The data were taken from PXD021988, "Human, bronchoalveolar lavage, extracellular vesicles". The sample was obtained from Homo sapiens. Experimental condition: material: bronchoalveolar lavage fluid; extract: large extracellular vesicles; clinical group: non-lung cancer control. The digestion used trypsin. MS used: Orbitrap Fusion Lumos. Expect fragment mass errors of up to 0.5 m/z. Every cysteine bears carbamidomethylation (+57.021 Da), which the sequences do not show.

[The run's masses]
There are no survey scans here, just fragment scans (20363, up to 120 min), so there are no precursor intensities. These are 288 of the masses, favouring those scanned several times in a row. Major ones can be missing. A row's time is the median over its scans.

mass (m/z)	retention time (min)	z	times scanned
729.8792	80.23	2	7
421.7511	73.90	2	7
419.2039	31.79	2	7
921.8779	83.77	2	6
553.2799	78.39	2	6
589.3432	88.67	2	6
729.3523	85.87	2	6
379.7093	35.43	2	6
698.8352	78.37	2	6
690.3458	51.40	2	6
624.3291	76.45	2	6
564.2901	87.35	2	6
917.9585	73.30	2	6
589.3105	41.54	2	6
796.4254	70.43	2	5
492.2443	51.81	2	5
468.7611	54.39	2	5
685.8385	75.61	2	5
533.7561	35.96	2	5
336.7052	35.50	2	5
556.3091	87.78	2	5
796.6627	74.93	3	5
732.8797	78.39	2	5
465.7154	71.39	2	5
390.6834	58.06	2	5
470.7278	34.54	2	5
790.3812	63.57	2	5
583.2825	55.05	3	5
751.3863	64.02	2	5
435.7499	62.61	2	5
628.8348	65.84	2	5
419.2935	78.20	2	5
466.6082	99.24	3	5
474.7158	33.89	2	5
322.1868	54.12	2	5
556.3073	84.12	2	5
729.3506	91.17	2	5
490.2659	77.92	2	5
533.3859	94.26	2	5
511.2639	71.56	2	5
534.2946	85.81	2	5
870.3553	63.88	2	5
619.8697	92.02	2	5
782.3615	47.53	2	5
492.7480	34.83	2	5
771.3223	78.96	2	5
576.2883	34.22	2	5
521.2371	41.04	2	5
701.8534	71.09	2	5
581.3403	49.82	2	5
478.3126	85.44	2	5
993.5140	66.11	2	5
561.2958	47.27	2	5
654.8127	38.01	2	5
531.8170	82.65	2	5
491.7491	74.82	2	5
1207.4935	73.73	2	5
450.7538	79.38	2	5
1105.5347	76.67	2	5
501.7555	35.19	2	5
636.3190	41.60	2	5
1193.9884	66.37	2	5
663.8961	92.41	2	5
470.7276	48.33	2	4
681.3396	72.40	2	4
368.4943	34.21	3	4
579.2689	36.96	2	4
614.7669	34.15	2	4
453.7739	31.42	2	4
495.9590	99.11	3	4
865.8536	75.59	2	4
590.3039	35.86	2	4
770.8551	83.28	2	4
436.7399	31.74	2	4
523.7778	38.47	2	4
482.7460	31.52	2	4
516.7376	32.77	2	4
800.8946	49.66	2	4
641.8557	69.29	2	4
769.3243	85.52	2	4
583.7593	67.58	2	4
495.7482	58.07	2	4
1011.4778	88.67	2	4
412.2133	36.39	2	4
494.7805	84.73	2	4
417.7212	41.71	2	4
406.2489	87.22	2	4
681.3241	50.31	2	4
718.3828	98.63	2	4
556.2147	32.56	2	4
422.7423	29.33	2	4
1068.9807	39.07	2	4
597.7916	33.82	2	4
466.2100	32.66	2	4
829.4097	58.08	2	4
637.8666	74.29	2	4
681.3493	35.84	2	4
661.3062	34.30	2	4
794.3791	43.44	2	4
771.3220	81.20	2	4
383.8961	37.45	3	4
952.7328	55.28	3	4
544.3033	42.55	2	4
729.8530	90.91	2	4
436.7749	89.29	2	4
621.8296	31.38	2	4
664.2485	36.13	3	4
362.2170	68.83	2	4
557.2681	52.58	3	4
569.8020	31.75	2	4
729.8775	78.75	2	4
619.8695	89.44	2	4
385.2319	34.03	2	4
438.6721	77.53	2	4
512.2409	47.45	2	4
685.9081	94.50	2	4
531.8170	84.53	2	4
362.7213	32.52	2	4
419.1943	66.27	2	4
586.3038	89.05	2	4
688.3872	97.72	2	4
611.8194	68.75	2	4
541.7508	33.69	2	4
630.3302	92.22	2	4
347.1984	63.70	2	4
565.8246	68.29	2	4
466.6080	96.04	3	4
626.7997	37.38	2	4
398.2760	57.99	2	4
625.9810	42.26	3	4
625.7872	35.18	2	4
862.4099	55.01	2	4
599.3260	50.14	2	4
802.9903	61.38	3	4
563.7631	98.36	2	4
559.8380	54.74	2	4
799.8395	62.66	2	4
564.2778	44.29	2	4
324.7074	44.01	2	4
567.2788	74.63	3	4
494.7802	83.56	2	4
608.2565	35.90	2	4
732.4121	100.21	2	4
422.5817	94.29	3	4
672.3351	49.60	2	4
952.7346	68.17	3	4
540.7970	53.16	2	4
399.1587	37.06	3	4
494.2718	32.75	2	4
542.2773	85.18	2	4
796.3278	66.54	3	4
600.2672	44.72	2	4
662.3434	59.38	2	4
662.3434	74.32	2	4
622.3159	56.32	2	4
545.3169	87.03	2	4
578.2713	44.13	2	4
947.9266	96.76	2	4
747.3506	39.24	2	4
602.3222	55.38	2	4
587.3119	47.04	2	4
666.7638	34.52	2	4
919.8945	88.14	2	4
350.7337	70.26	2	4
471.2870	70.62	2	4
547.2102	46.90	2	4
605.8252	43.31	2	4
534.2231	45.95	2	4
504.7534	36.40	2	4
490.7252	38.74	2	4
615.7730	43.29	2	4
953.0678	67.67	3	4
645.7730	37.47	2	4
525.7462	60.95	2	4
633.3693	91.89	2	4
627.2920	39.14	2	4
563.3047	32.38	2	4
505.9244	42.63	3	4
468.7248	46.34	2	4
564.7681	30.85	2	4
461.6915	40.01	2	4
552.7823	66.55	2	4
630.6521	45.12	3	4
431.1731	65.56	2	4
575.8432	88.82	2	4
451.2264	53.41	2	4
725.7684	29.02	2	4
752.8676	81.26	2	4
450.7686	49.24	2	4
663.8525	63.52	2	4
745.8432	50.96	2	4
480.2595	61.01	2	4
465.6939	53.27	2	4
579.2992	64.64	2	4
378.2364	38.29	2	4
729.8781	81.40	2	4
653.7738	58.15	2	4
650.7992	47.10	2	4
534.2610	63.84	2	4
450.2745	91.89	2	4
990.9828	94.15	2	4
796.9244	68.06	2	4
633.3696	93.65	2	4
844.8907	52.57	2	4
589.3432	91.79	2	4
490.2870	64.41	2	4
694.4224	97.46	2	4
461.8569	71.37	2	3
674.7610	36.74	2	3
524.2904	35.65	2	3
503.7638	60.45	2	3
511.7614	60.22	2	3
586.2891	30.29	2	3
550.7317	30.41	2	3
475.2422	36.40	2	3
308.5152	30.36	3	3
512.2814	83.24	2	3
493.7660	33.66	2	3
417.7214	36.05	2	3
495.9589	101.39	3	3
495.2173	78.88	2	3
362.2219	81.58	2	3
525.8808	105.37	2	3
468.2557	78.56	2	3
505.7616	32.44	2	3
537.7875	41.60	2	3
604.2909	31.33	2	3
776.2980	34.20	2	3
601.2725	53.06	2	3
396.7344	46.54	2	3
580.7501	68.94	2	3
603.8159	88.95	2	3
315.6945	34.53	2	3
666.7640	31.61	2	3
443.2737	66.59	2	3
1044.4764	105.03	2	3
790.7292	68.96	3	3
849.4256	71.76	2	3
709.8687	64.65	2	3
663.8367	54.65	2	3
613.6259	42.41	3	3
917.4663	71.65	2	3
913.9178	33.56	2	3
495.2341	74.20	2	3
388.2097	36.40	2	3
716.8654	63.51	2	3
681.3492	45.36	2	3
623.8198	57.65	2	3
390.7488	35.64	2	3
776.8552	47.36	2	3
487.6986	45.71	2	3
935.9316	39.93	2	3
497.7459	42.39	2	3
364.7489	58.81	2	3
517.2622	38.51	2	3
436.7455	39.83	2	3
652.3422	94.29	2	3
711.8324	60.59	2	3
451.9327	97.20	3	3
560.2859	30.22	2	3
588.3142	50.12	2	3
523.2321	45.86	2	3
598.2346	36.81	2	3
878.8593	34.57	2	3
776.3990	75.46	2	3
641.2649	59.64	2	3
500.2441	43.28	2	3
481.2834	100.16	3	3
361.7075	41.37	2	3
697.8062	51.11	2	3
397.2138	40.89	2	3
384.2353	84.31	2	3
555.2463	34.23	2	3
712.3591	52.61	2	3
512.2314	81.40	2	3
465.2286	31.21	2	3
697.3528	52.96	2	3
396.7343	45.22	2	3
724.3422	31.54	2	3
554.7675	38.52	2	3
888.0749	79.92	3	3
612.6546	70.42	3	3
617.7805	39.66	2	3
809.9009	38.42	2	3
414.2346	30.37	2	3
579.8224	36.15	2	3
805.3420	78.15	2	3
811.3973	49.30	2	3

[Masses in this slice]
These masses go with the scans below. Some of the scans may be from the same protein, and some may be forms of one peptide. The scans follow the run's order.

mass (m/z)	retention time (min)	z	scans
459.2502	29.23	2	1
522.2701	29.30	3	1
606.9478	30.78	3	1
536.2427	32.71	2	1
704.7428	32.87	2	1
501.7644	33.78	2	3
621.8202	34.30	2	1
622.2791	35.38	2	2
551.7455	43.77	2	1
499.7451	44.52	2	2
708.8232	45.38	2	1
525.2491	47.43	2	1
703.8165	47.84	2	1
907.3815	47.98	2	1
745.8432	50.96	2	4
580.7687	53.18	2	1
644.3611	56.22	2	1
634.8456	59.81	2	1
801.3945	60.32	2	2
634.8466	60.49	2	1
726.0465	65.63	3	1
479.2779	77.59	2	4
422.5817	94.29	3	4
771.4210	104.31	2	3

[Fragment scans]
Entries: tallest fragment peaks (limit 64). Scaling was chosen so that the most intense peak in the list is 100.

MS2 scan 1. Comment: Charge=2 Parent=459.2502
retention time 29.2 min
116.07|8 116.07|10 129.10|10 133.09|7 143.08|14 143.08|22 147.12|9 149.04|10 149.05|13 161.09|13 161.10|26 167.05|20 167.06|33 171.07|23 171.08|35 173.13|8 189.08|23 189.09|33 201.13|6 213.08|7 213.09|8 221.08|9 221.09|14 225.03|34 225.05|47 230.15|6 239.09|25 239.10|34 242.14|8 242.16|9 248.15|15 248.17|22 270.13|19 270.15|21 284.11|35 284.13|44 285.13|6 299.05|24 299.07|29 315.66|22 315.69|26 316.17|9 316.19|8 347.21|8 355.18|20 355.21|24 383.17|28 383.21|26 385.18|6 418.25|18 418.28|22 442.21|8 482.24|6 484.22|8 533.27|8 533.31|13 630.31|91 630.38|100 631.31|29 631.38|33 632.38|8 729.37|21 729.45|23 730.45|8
ID: STVPDAVTK 99%
Explained peaks: 147.12: y1; 248.17: y2; 347.21: y3; 418.28: y4; 533.31: y5; 630.38: y6; 315.69: y6++; 729.45: y7; 189.09: b2; 385.18: b4; 129.10: y1-H2O; 230.15: y2-H2O; 171.08: b2-H2O; 270.15: b3-H2O; 482.24: b5-H2O; 161.10: a2; 631.31: y6 13C; 730.45: y7 13C

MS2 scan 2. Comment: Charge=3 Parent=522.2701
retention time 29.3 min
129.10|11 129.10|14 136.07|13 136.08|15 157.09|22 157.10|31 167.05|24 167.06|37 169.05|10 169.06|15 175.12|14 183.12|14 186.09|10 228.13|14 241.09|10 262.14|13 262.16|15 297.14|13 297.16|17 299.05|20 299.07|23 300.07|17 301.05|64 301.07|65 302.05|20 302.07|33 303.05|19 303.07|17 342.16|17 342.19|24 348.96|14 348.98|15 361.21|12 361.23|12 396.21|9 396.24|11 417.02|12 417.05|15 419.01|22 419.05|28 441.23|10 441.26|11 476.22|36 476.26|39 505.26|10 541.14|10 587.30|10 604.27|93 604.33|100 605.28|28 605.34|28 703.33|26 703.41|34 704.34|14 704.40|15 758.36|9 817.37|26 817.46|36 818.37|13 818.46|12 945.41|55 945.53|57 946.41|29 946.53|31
ID: no reliable match

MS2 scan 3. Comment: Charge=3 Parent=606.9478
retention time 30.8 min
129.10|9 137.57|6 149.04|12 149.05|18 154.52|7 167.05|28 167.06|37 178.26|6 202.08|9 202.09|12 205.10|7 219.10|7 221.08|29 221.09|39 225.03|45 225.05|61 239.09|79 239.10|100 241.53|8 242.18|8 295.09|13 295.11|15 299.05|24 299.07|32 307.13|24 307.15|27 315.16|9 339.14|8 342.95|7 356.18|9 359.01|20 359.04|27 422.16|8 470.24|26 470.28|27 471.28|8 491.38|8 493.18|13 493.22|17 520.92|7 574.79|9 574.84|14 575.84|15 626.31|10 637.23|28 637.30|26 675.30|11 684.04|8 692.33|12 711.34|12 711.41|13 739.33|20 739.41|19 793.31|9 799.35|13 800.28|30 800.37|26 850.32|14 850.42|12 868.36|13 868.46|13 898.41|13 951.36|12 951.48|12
ID: EGREPGLETGTQAADCK 99%
Explained peaks: 307.15: y2; 422.16: y3; 493.22: y4; 692.33: y6; 793.31: y7; 850.32: y8; 951.36: y9; 626.31: b6; 739.41: b7; 868.46: b8; 129.10: y1-H2O; 675.30: y6-NH3; 315.16: a3; 711.41: a7

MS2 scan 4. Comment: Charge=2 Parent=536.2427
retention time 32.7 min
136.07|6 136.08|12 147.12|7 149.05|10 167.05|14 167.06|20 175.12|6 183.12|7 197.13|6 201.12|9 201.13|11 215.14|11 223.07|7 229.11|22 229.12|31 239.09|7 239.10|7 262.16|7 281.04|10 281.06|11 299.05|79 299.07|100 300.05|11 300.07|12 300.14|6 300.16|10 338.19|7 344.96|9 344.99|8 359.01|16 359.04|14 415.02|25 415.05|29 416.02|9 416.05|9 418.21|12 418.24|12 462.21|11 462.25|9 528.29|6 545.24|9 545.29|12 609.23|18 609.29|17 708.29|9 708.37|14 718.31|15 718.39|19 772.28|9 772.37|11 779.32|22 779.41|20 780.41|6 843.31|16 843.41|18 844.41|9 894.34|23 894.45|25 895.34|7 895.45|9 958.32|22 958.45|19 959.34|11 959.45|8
ID: IDAYM(ox)AQ(deam)SR 90%
Explained peaks: 175.12: y1; 262.16: y2; 462.21: y4; 609.23: y5; 772.37: y6; 843.41: y7; 958.32: y8; 229.12: b2; 300.16: b3; 201.13: a2; 136.08: imm Y; 844.41: y7 13C

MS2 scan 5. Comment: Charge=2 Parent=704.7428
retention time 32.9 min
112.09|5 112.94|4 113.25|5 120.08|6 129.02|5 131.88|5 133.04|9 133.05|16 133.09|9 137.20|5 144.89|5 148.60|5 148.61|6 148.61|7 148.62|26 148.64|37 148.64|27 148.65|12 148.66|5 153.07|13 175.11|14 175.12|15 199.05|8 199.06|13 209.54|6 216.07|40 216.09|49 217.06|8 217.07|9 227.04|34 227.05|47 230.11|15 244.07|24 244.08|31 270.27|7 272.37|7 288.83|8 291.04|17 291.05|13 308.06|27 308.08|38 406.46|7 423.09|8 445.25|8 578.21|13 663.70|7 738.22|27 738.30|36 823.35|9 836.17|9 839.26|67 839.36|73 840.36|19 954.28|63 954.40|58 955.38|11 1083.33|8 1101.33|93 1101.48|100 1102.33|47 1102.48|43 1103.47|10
ID: CM(ox)FDTCNCER 99%
Explained peaks: 175.12: y1; 578.21: y4; 738.30: y5; 839.36: y6; 954.28: y7; 1101.48: y8; 308.08: b2; 1083.33: y8-H2O; 291.04: b2-NH3; 133.05: a1; 120.08: imm F; 840.36: y6 13C; 1102.33: y8 13C

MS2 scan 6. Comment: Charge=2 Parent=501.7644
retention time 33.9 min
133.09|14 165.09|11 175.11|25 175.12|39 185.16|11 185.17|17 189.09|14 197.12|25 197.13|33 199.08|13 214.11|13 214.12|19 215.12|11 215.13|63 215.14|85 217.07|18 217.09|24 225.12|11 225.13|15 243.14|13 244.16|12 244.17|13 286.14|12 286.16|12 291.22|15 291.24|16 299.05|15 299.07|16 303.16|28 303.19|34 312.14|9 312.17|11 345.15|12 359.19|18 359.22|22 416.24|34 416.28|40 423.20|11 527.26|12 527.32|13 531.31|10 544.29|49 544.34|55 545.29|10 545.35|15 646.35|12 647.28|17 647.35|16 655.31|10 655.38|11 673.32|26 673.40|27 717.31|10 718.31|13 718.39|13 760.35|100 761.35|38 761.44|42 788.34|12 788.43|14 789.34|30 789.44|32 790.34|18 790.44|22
ID: ELSEQIQR 98%
Explained peaks: 175.12: y1; 303.19: y2; 416.28: y3; 544.34: y4; 673.40: y5; 760.35: y6; 243.14: b2; 286.14: y2-NH3; 527.32: y4-NH3; 655.38: y5-H2O; 225.13: b2-H2O; 312.17: b3-H2O; 215.14: a2; 545.29: y4 13C; 761.35: y6 13C

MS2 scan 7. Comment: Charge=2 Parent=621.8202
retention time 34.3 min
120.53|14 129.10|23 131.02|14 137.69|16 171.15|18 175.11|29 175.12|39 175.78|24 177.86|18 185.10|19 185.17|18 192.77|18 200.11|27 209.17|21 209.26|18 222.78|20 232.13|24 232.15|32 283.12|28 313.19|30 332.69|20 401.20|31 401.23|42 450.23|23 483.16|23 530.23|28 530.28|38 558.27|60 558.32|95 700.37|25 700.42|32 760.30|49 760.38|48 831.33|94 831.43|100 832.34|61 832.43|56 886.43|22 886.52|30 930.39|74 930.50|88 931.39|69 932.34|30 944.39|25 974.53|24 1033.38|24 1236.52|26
ID: LAQVATEEPER 99%
Explained peaks: 175.12: y1; 401.23: y3; 530.28: y4; 760.30: y6; 831.43: y7; 930.50: y8; 185.10: b2; 313.19: b3; 483.16: b5; 832.34: y7 13C

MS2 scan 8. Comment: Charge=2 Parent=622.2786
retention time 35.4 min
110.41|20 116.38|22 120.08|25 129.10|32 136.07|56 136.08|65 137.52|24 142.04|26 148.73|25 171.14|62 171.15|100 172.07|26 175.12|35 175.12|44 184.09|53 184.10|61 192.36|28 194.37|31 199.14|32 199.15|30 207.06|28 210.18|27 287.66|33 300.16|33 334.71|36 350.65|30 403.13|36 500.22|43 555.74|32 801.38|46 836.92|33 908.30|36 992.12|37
ID: unknown

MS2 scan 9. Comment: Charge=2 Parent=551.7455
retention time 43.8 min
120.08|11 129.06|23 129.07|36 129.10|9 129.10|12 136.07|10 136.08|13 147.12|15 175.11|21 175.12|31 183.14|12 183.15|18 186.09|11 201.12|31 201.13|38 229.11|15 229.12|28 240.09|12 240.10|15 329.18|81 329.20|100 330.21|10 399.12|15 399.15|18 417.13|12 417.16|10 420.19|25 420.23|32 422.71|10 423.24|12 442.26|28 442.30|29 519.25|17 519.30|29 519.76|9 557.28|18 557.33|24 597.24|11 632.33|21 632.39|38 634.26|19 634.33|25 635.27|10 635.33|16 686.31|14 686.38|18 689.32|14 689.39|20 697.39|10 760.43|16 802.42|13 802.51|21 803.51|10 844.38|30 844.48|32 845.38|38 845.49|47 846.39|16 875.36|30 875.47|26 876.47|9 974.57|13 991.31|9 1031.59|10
ID: (pyro)-QASM(ox)EDIPGR 90%
Explained peaks: 175.12: y1; 329.20: y3; 442.30: y4; 557.33: y5; 686.38: y6; 991.31: y9; 183.15: b2; 417.13: b4; 399.15: b4-H2O

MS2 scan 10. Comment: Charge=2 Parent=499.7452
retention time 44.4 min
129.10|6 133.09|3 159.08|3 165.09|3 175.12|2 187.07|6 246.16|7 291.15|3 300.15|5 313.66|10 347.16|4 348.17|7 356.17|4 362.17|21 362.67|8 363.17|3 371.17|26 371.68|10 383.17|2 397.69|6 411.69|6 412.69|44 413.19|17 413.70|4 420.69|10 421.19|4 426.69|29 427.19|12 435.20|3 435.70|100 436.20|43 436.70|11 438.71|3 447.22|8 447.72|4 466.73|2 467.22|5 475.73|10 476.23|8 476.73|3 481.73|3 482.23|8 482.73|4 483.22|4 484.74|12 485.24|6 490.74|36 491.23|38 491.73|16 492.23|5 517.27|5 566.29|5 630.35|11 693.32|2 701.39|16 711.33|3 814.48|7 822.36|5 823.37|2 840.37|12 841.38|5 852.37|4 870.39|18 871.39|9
ID: no reliable match

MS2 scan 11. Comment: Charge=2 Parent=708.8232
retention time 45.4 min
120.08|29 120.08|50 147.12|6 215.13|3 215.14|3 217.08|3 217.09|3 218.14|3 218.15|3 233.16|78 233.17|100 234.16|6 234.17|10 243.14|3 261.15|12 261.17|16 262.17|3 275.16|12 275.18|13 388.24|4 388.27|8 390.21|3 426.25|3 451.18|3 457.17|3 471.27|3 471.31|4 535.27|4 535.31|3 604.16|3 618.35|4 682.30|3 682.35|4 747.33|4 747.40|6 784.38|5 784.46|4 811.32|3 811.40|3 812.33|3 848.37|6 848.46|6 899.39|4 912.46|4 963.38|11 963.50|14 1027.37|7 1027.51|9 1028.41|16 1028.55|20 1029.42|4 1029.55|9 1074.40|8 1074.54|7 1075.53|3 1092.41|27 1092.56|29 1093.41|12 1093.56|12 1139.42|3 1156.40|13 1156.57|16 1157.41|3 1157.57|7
ID: FIEDTEM(ox)M(ox)IGAK 99%
Explained peaks: 147.12: y1; 218.15: y2; 275.18: y3; 388.27: y4; 535.27: y5; 682.35: y6; 811.32: y7; 912.46: y8; 1027.51: y9; 1156.57: y10; 261.17: b2; 390.21: b3; 1029.42: b8; 1139.42: y10-NH3; 243.14: b2-H2O; 233.17: a2; 1157.41: y10 13C

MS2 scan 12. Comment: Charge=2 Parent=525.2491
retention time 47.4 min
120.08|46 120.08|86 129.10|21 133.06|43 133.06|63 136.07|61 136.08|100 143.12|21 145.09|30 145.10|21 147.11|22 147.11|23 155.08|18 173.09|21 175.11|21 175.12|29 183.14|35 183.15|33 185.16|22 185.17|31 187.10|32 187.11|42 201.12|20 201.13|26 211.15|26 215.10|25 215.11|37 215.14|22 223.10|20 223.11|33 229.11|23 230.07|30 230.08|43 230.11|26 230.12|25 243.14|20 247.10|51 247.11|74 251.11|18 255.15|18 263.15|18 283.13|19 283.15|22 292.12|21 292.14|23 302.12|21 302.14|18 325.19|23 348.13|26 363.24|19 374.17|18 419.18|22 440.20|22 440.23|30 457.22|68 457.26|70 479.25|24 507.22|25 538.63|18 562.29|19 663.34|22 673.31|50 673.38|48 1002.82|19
ID: VDSYQPLNN 99%
Explained peaks: 133.06: y1; 247.11: y2; 457.26: y4; 215.11: b2; 302.12: b3; 229.11: y2-H2O; 230.07: y2-NH3; 440.20: y4-NH3; 673.31: b6-NH3; 187.11: a2; 136.08: imm Y

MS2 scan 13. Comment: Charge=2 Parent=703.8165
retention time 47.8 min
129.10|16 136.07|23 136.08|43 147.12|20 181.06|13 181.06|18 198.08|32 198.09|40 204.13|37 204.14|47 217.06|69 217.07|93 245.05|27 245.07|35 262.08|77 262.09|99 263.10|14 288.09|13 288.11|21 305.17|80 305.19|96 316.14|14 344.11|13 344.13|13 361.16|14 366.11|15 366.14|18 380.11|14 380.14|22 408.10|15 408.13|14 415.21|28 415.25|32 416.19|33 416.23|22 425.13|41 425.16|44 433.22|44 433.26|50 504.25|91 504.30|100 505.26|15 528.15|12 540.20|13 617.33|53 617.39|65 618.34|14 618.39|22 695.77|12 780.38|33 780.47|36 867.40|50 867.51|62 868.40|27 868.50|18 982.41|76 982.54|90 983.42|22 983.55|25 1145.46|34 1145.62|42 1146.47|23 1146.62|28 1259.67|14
ID: M(ox)NYDSYLAQTGK 99%
Explained peaks: 147.12: y1; 204.14: y2; 305.19: y3; 433.26: y4; 504.30: y5; 617.39: y6; 780.47: y7; 867.51: y8; 982.54: y9; 1145.62: y10; 1259.67: y11; 262.09: b2; 425.16: b3; 540.20: b4; 129.10: y1-H2O; 288.11: y3-NH3; 415.21: y4-H2O; 245.07: b2-NH3; 408.10: b3-NH3; 695.77: parent-NH3++; 136.08: imm Y; 505.26: y5 13C; 618.34: y6 13C; 868.40: y8 13C; 983.42: y9 13C; 1146.47: y10 13C

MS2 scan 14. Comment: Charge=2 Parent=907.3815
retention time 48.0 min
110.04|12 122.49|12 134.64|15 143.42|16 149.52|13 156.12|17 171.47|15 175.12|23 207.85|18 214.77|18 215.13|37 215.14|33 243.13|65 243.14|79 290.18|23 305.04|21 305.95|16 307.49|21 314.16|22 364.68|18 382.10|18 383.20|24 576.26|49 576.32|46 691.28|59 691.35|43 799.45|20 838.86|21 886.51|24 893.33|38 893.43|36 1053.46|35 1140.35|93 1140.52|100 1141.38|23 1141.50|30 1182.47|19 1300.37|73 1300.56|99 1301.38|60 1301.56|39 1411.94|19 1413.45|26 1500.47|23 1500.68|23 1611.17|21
ID: LEASLCSCSDDCLQR 99%
Explained peaks: 175.12: y1; 576.26: y4; 691.28: y5; 893.33: y7; 1053.46: y8; 1140.52: y9; 1300.56: y10; 1413.45: y11; 1500.47: y12; 243.14: b2; 314.16: b3; 383.20: b4-H2O; 215.13: a2; 1141.38: y9 13C; 1301.38: y10 13C

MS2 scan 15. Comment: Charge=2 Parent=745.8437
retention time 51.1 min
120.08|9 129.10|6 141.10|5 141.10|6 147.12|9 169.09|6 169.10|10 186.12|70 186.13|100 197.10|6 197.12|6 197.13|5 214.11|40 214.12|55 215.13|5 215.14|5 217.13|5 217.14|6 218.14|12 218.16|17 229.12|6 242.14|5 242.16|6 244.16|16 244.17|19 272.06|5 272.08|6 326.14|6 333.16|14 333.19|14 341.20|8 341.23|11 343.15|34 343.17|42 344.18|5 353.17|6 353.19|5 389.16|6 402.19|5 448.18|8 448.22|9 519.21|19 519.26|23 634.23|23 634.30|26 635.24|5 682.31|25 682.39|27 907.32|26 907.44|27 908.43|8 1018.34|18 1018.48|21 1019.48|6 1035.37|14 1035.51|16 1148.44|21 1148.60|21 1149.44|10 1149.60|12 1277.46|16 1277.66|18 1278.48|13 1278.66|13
ID: NVELQCLDADDAK 99%
Explained peaks: 147.12: y1; 218.16: y2; 333.19: y3; 448.22: y4; 519.26: y5; 634.30: y6; 907.44: y8; 1035.51: y9; 1148.44: y10; 1277.66: y11; 214.12: b2; 343.17: b3; 129.10: y1-H2O; 1018.48: y9-NH3; 197.10: b2-NH3; 326.14: b3-NH3; 186.13: a2; 635.24: y6 13C; 908.43: y8 13C; 1019.48: y9-NH3 13C; 1278.48: y11 13C

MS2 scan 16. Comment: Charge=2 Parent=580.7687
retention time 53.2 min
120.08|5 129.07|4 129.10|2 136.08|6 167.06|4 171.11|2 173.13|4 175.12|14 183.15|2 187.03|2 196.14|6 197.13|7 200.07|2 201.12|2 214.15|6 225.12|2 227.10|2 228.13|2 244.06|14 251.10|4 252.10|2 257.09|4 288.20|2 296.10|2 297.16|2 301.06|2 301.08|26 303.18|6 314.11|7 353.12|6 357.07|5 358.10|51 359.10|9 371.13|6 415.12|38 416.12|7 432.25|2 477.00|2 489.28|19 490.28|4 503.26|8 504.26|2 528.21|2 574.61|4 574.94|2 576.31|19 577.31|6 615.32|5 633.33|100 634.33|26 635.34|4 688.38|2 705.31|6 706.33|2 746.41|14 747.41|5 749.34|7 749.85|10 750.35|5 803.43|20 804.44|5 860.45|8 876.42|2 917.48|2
ID: ATAGGGSGADPGSR 99%
Explained peaks: 175.12: y1; 416.12: y4; 746.41: y8; 803.43: y9; 860.45: y10; 917.48: y11; 173.13: b2; 244.06: b3; 301.08: b4; 358.10: b5; 415.12: b6; 359.10: b5 13C; 747.41: y8 13C; 804.44: y9 13C

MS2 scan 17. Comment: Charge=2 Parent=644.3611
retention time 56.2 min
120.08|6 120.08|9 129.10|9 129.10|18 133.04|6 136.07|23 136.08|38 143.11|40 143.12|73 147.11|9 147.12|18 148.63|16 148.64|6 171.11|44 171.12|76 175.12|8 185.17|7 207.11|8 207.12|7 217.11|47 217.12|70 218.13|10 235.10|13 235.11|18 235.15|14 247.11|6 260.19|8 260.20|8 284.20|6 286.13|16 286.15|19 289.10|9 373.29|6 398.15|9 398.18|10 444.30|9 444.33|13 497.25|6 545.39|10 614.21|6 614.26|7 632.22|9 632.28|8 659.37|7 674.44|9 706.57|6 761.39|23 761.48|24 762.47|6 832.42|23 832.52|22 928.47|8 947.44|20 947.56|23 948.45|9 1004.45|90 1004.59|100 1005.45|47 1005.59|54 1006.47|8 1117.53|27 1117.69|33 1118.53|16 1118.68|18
ID: AVIGDASETALLK 99%
Explained peaks: 147.12: y1; 260.20: y2; 373.29: y3; 444.33: y4; 545.39: y5; 674.44: y6; 761.48: y7; 832.42: y8; 947.56: y9; 1004.59: y10; 1117.69: y11; 171.12: b2; 284.20: b3; 614.26: b7; 129.10: y1-H2O; 143.12: a2; 762.47: y7 13C; 948.45: y9 13C; 1005.45: y10 13C; 1118.53: y11 13C

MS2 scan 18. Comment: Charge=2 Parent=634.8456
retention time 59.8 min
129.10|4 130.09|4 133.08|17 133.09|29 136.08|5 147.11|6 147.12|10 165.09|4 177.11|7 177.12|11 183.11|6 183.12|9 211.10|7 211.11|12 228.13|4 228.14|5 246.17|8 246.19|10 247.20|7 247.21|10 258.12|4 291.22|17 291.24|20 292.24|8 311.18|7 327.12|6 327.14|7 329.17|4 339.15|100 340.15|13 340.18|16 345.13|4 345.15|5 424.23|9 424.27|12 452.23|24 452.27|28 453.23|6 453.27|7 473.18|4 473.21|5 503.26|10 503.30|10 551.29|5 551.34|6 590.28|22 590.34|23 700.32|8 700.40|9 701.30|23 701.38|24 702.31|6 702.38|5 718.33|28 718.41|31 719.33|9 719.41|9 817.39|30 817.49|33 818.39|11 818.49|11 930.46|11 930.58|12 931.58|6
ID: QLPLCHPIYK 80%
Explained peaks: 147.12: y1; 329.17: y5++; 817.49: y6; 930.58: y7; 339.15: b3; 452.27: b4; 129.10: y1-H2O; 503.26: y4-NH3; 311.18: a3; 424.27: a4; 136.08: imm Y; 453.23: b4 13C; 818.39: y6 13C

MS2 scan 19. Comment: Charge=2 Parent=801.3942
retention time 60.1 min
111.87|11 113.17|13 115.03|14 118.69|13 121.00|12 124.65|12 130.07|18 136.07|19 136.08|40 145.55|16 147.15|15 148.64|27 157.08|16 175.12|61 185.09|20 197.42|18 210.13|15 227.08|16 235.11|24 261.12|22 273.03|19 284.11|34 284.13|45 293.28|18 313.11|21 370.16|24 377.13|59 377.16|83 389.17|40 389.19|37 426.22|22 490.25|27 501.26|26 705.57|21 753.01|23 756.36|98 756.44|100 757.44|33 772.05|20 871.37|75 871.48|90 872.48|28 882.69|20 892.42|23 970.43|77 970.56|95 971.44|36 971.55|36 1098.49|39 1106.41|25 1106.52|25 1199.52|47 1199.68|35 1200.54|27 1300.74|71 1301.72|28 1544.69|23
ID: DSVTTQVDGVVYYR 99%
Explained peaks: 501.26: y3; 756.44: y6; 871.48: y7; 970.56: y8; 1098.49: y9; 1199.52: y10; 1300.74: y11; 157.08: y1-H2O; 185.09: b2-H2O; 284.13: b3-H2O; 175.12: y1 or a2; 136.08: imm Y; 757.44: y6 13C; 872.48: y7 13C; 971.44: y8 13C; 1301.72: y11 13C

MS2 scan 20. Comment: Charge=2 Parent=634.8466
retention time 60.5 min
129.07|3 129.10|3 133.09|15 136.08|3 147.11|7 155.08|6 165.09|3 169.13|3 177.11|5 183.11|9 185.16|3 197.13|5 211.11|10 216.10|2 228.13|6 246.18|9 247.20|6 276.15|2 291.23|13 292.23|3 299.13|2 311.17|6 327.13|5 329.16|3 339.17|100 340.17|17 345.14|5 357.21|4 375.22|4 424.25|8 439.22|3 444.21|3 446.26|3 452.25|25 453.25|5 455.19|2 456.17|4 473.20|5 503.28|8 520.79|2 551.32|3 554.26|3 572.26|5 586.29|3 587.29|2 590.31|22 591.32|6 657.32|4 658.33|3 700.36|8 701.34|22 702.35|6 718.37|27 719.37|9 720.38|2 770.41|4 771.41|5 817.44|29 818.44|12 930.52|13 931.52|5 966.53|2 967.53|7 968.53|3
ID: QLPLCHPIYK 80%
Explained peaks: 147.11: y1; 657.32: y5; 329.16: y5++; 817.44: y6; 930.52: y7; 339.17: b3; 452.25: b4; 129.07: y1-H2O; 503.28: y4-NH3; 311.17: a3; 424.25: a4; 136.08: imm Y; 453.25: b4 13C; 818.44: y6 13C

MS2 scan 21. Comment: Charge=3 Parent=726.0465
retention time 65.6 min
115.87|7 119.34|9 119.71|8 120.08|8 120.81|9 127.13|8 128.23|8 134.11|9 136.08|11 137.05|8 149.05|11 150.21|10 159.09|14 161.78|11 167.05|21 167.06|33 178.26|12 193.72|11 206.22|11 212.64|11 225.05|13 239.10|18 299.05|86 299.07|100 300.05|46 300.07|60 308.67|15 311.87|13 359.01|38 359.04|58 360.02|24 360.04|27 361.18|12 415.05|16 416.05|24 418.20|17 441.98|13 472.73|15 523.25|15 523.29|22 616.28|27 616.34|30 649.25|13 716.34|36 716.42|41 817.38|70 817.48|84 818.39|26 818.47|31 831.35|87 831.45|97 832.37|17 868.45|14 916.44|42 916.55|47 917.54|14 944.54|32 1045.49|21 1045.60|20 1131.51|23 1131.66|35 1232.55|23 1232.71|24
ID: TKEEQSQITSQVTGQIGWR 90%
Explained peaks: 361.18: y2; 418.20: y3; 716.42: y6; 359.01: y6++; 817.48: y7; 916.55: y8; 1131.66: y10; 1232.71: y11; 115.87: b2++; 616.34: b5; 308.67: b5++; 831.45: b7; 944.54: b8; 472.73: b8++; 1045.49: b9; 523.25: b9++ or y9++; 159.09: imm W; 818.39: y7 13C; 832.37: b7 13C; 917.54: y8 13C

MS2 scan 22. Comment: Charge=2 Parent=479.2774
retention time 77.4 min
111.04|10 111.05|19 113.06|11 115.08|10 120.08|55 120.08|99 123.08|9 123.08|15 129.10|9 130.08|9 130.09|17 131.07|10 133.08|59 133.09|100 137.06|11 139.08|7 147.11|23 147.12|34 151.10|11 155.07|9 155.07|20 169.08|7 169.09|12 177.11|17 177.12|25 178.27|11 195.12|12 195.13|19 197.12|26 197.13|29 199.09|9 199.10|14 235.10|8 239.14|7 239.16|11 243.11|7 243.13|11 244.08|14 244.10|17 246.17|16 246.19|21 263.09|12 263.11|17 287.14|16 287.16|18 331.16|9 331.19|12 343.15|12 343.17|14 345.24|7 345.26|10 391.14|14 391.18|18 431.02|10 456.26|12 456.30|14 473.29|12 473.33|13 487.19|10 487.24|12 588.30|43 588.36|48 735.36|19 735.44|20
ID: unassigned

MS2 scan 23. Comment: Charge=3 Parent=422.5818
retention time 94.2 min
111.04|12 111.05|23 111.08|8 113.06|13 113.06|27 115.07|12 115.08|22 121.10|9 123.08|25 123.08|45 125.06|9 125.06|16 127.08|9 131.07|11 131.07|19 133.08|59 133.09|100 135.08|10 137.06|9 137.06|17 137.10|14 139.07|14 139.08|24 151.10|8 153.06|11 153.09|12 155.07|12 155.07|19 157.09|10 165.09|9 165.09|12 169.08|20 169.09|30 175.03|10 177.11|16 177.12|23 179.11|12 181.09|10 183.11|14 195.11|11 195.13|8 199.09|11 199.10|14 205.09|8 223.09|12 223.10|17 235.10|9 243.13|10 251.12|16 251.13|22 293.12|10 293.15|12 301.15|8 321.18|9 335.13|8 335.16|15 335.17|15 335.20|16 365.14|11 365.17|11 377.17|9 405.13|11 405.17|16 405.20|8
ID: not identified

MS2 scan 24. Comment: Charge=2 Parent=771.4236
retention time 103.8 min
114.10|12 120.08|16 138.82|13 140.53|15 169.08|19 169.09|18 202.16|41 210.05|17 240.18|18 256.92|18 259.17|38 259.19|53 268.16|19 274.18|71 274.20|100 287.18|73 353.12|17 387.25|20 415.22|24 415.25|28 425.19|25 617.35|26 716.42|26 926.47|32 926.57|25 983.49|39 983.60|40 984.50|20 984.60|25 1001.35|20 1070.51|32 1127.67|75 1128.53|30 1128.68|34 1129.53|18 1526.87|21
ID: unassigned

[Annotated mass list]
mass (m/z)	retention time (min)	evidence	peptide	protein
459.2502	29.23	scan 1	STVPDAVTK	ATP12A
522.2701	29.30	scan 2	unassigned	-
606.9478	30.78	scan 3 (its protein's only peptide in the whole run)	EGREPGLETGTQAADCK	CHD9NB (rests on one peptide)
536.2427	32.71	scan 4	IDAYM(ox)AQ(deam)SR	SLC4A1
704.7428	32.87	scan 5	CM(ox)FDTCNCER	MUC5B (or a close relative)
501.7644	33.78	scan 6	ELSEQIQR	EZR
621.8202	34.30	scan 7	LAQVATEEPER	NOS2
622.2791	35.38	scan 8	unassigned	-
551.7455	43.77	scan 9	(pyro)-QASM(ox)EDIPGR	LXN
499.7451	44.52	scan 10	unassigned	-
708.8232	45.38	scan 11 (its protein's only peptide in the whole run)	FIEDTEM(ox)M(ox)IGAK	SLC6A14 (rests on one peptide)
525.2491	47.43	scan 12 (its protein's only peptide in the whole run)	VDSYQPLNN	SPAG6 (rests on one peptide)
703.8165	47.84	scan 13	M(ox)NYDSYLAQTGK	PROM1
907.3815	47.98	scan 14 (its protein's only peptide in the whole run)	LEASLCSCSDDCLQR	ENPP3 (rests on one peptide)
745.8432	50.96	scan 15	NVELQCLDADDAK	SLC4A1
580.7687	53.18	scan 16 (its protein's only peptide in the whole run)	ATAGGGSGADPGSR	NCSTN (rests on one peptide)
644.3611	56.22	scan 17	AVIGDASETALLK	ATP12A
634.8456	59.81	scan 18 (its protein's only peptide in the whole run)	QLPLCHPIYK (uncertain)	ALOXE3, if the peptide is right (rests on one peptide)
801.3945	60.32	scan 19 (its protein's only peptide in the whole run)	DSVTTQVDGVVYYR	STOML3 (rests on one peptide)
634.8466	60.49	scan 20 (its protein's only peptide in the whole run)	QLPLCHPIYK (uncertain)	ALOXE3, if the peptide is right (rests on one peptide)
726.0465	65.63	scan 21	TKEEQSQITSQVTGQIGWR	AP2M1
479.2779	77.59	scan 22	unassigned	-
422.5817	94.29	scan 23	likely a PEG-type polymer or detergent, in a series 44.026 Da apart in neutral mass	-
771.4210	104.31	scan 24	unassigned	-

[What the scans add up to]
- Scans 1 and 17: 2 peptides of Potassium-transporting ATPase alpha chain 2 (ATP12A, P54707). These scans cover residues 461-473 and 612-620 of its 1039 residues.
- Scans 4 and 15: 2 peptides of Band 3 anion transport protein (SLC4A1, P02730). These scans cover residues 296-304 and 880-892 of its 911 residues.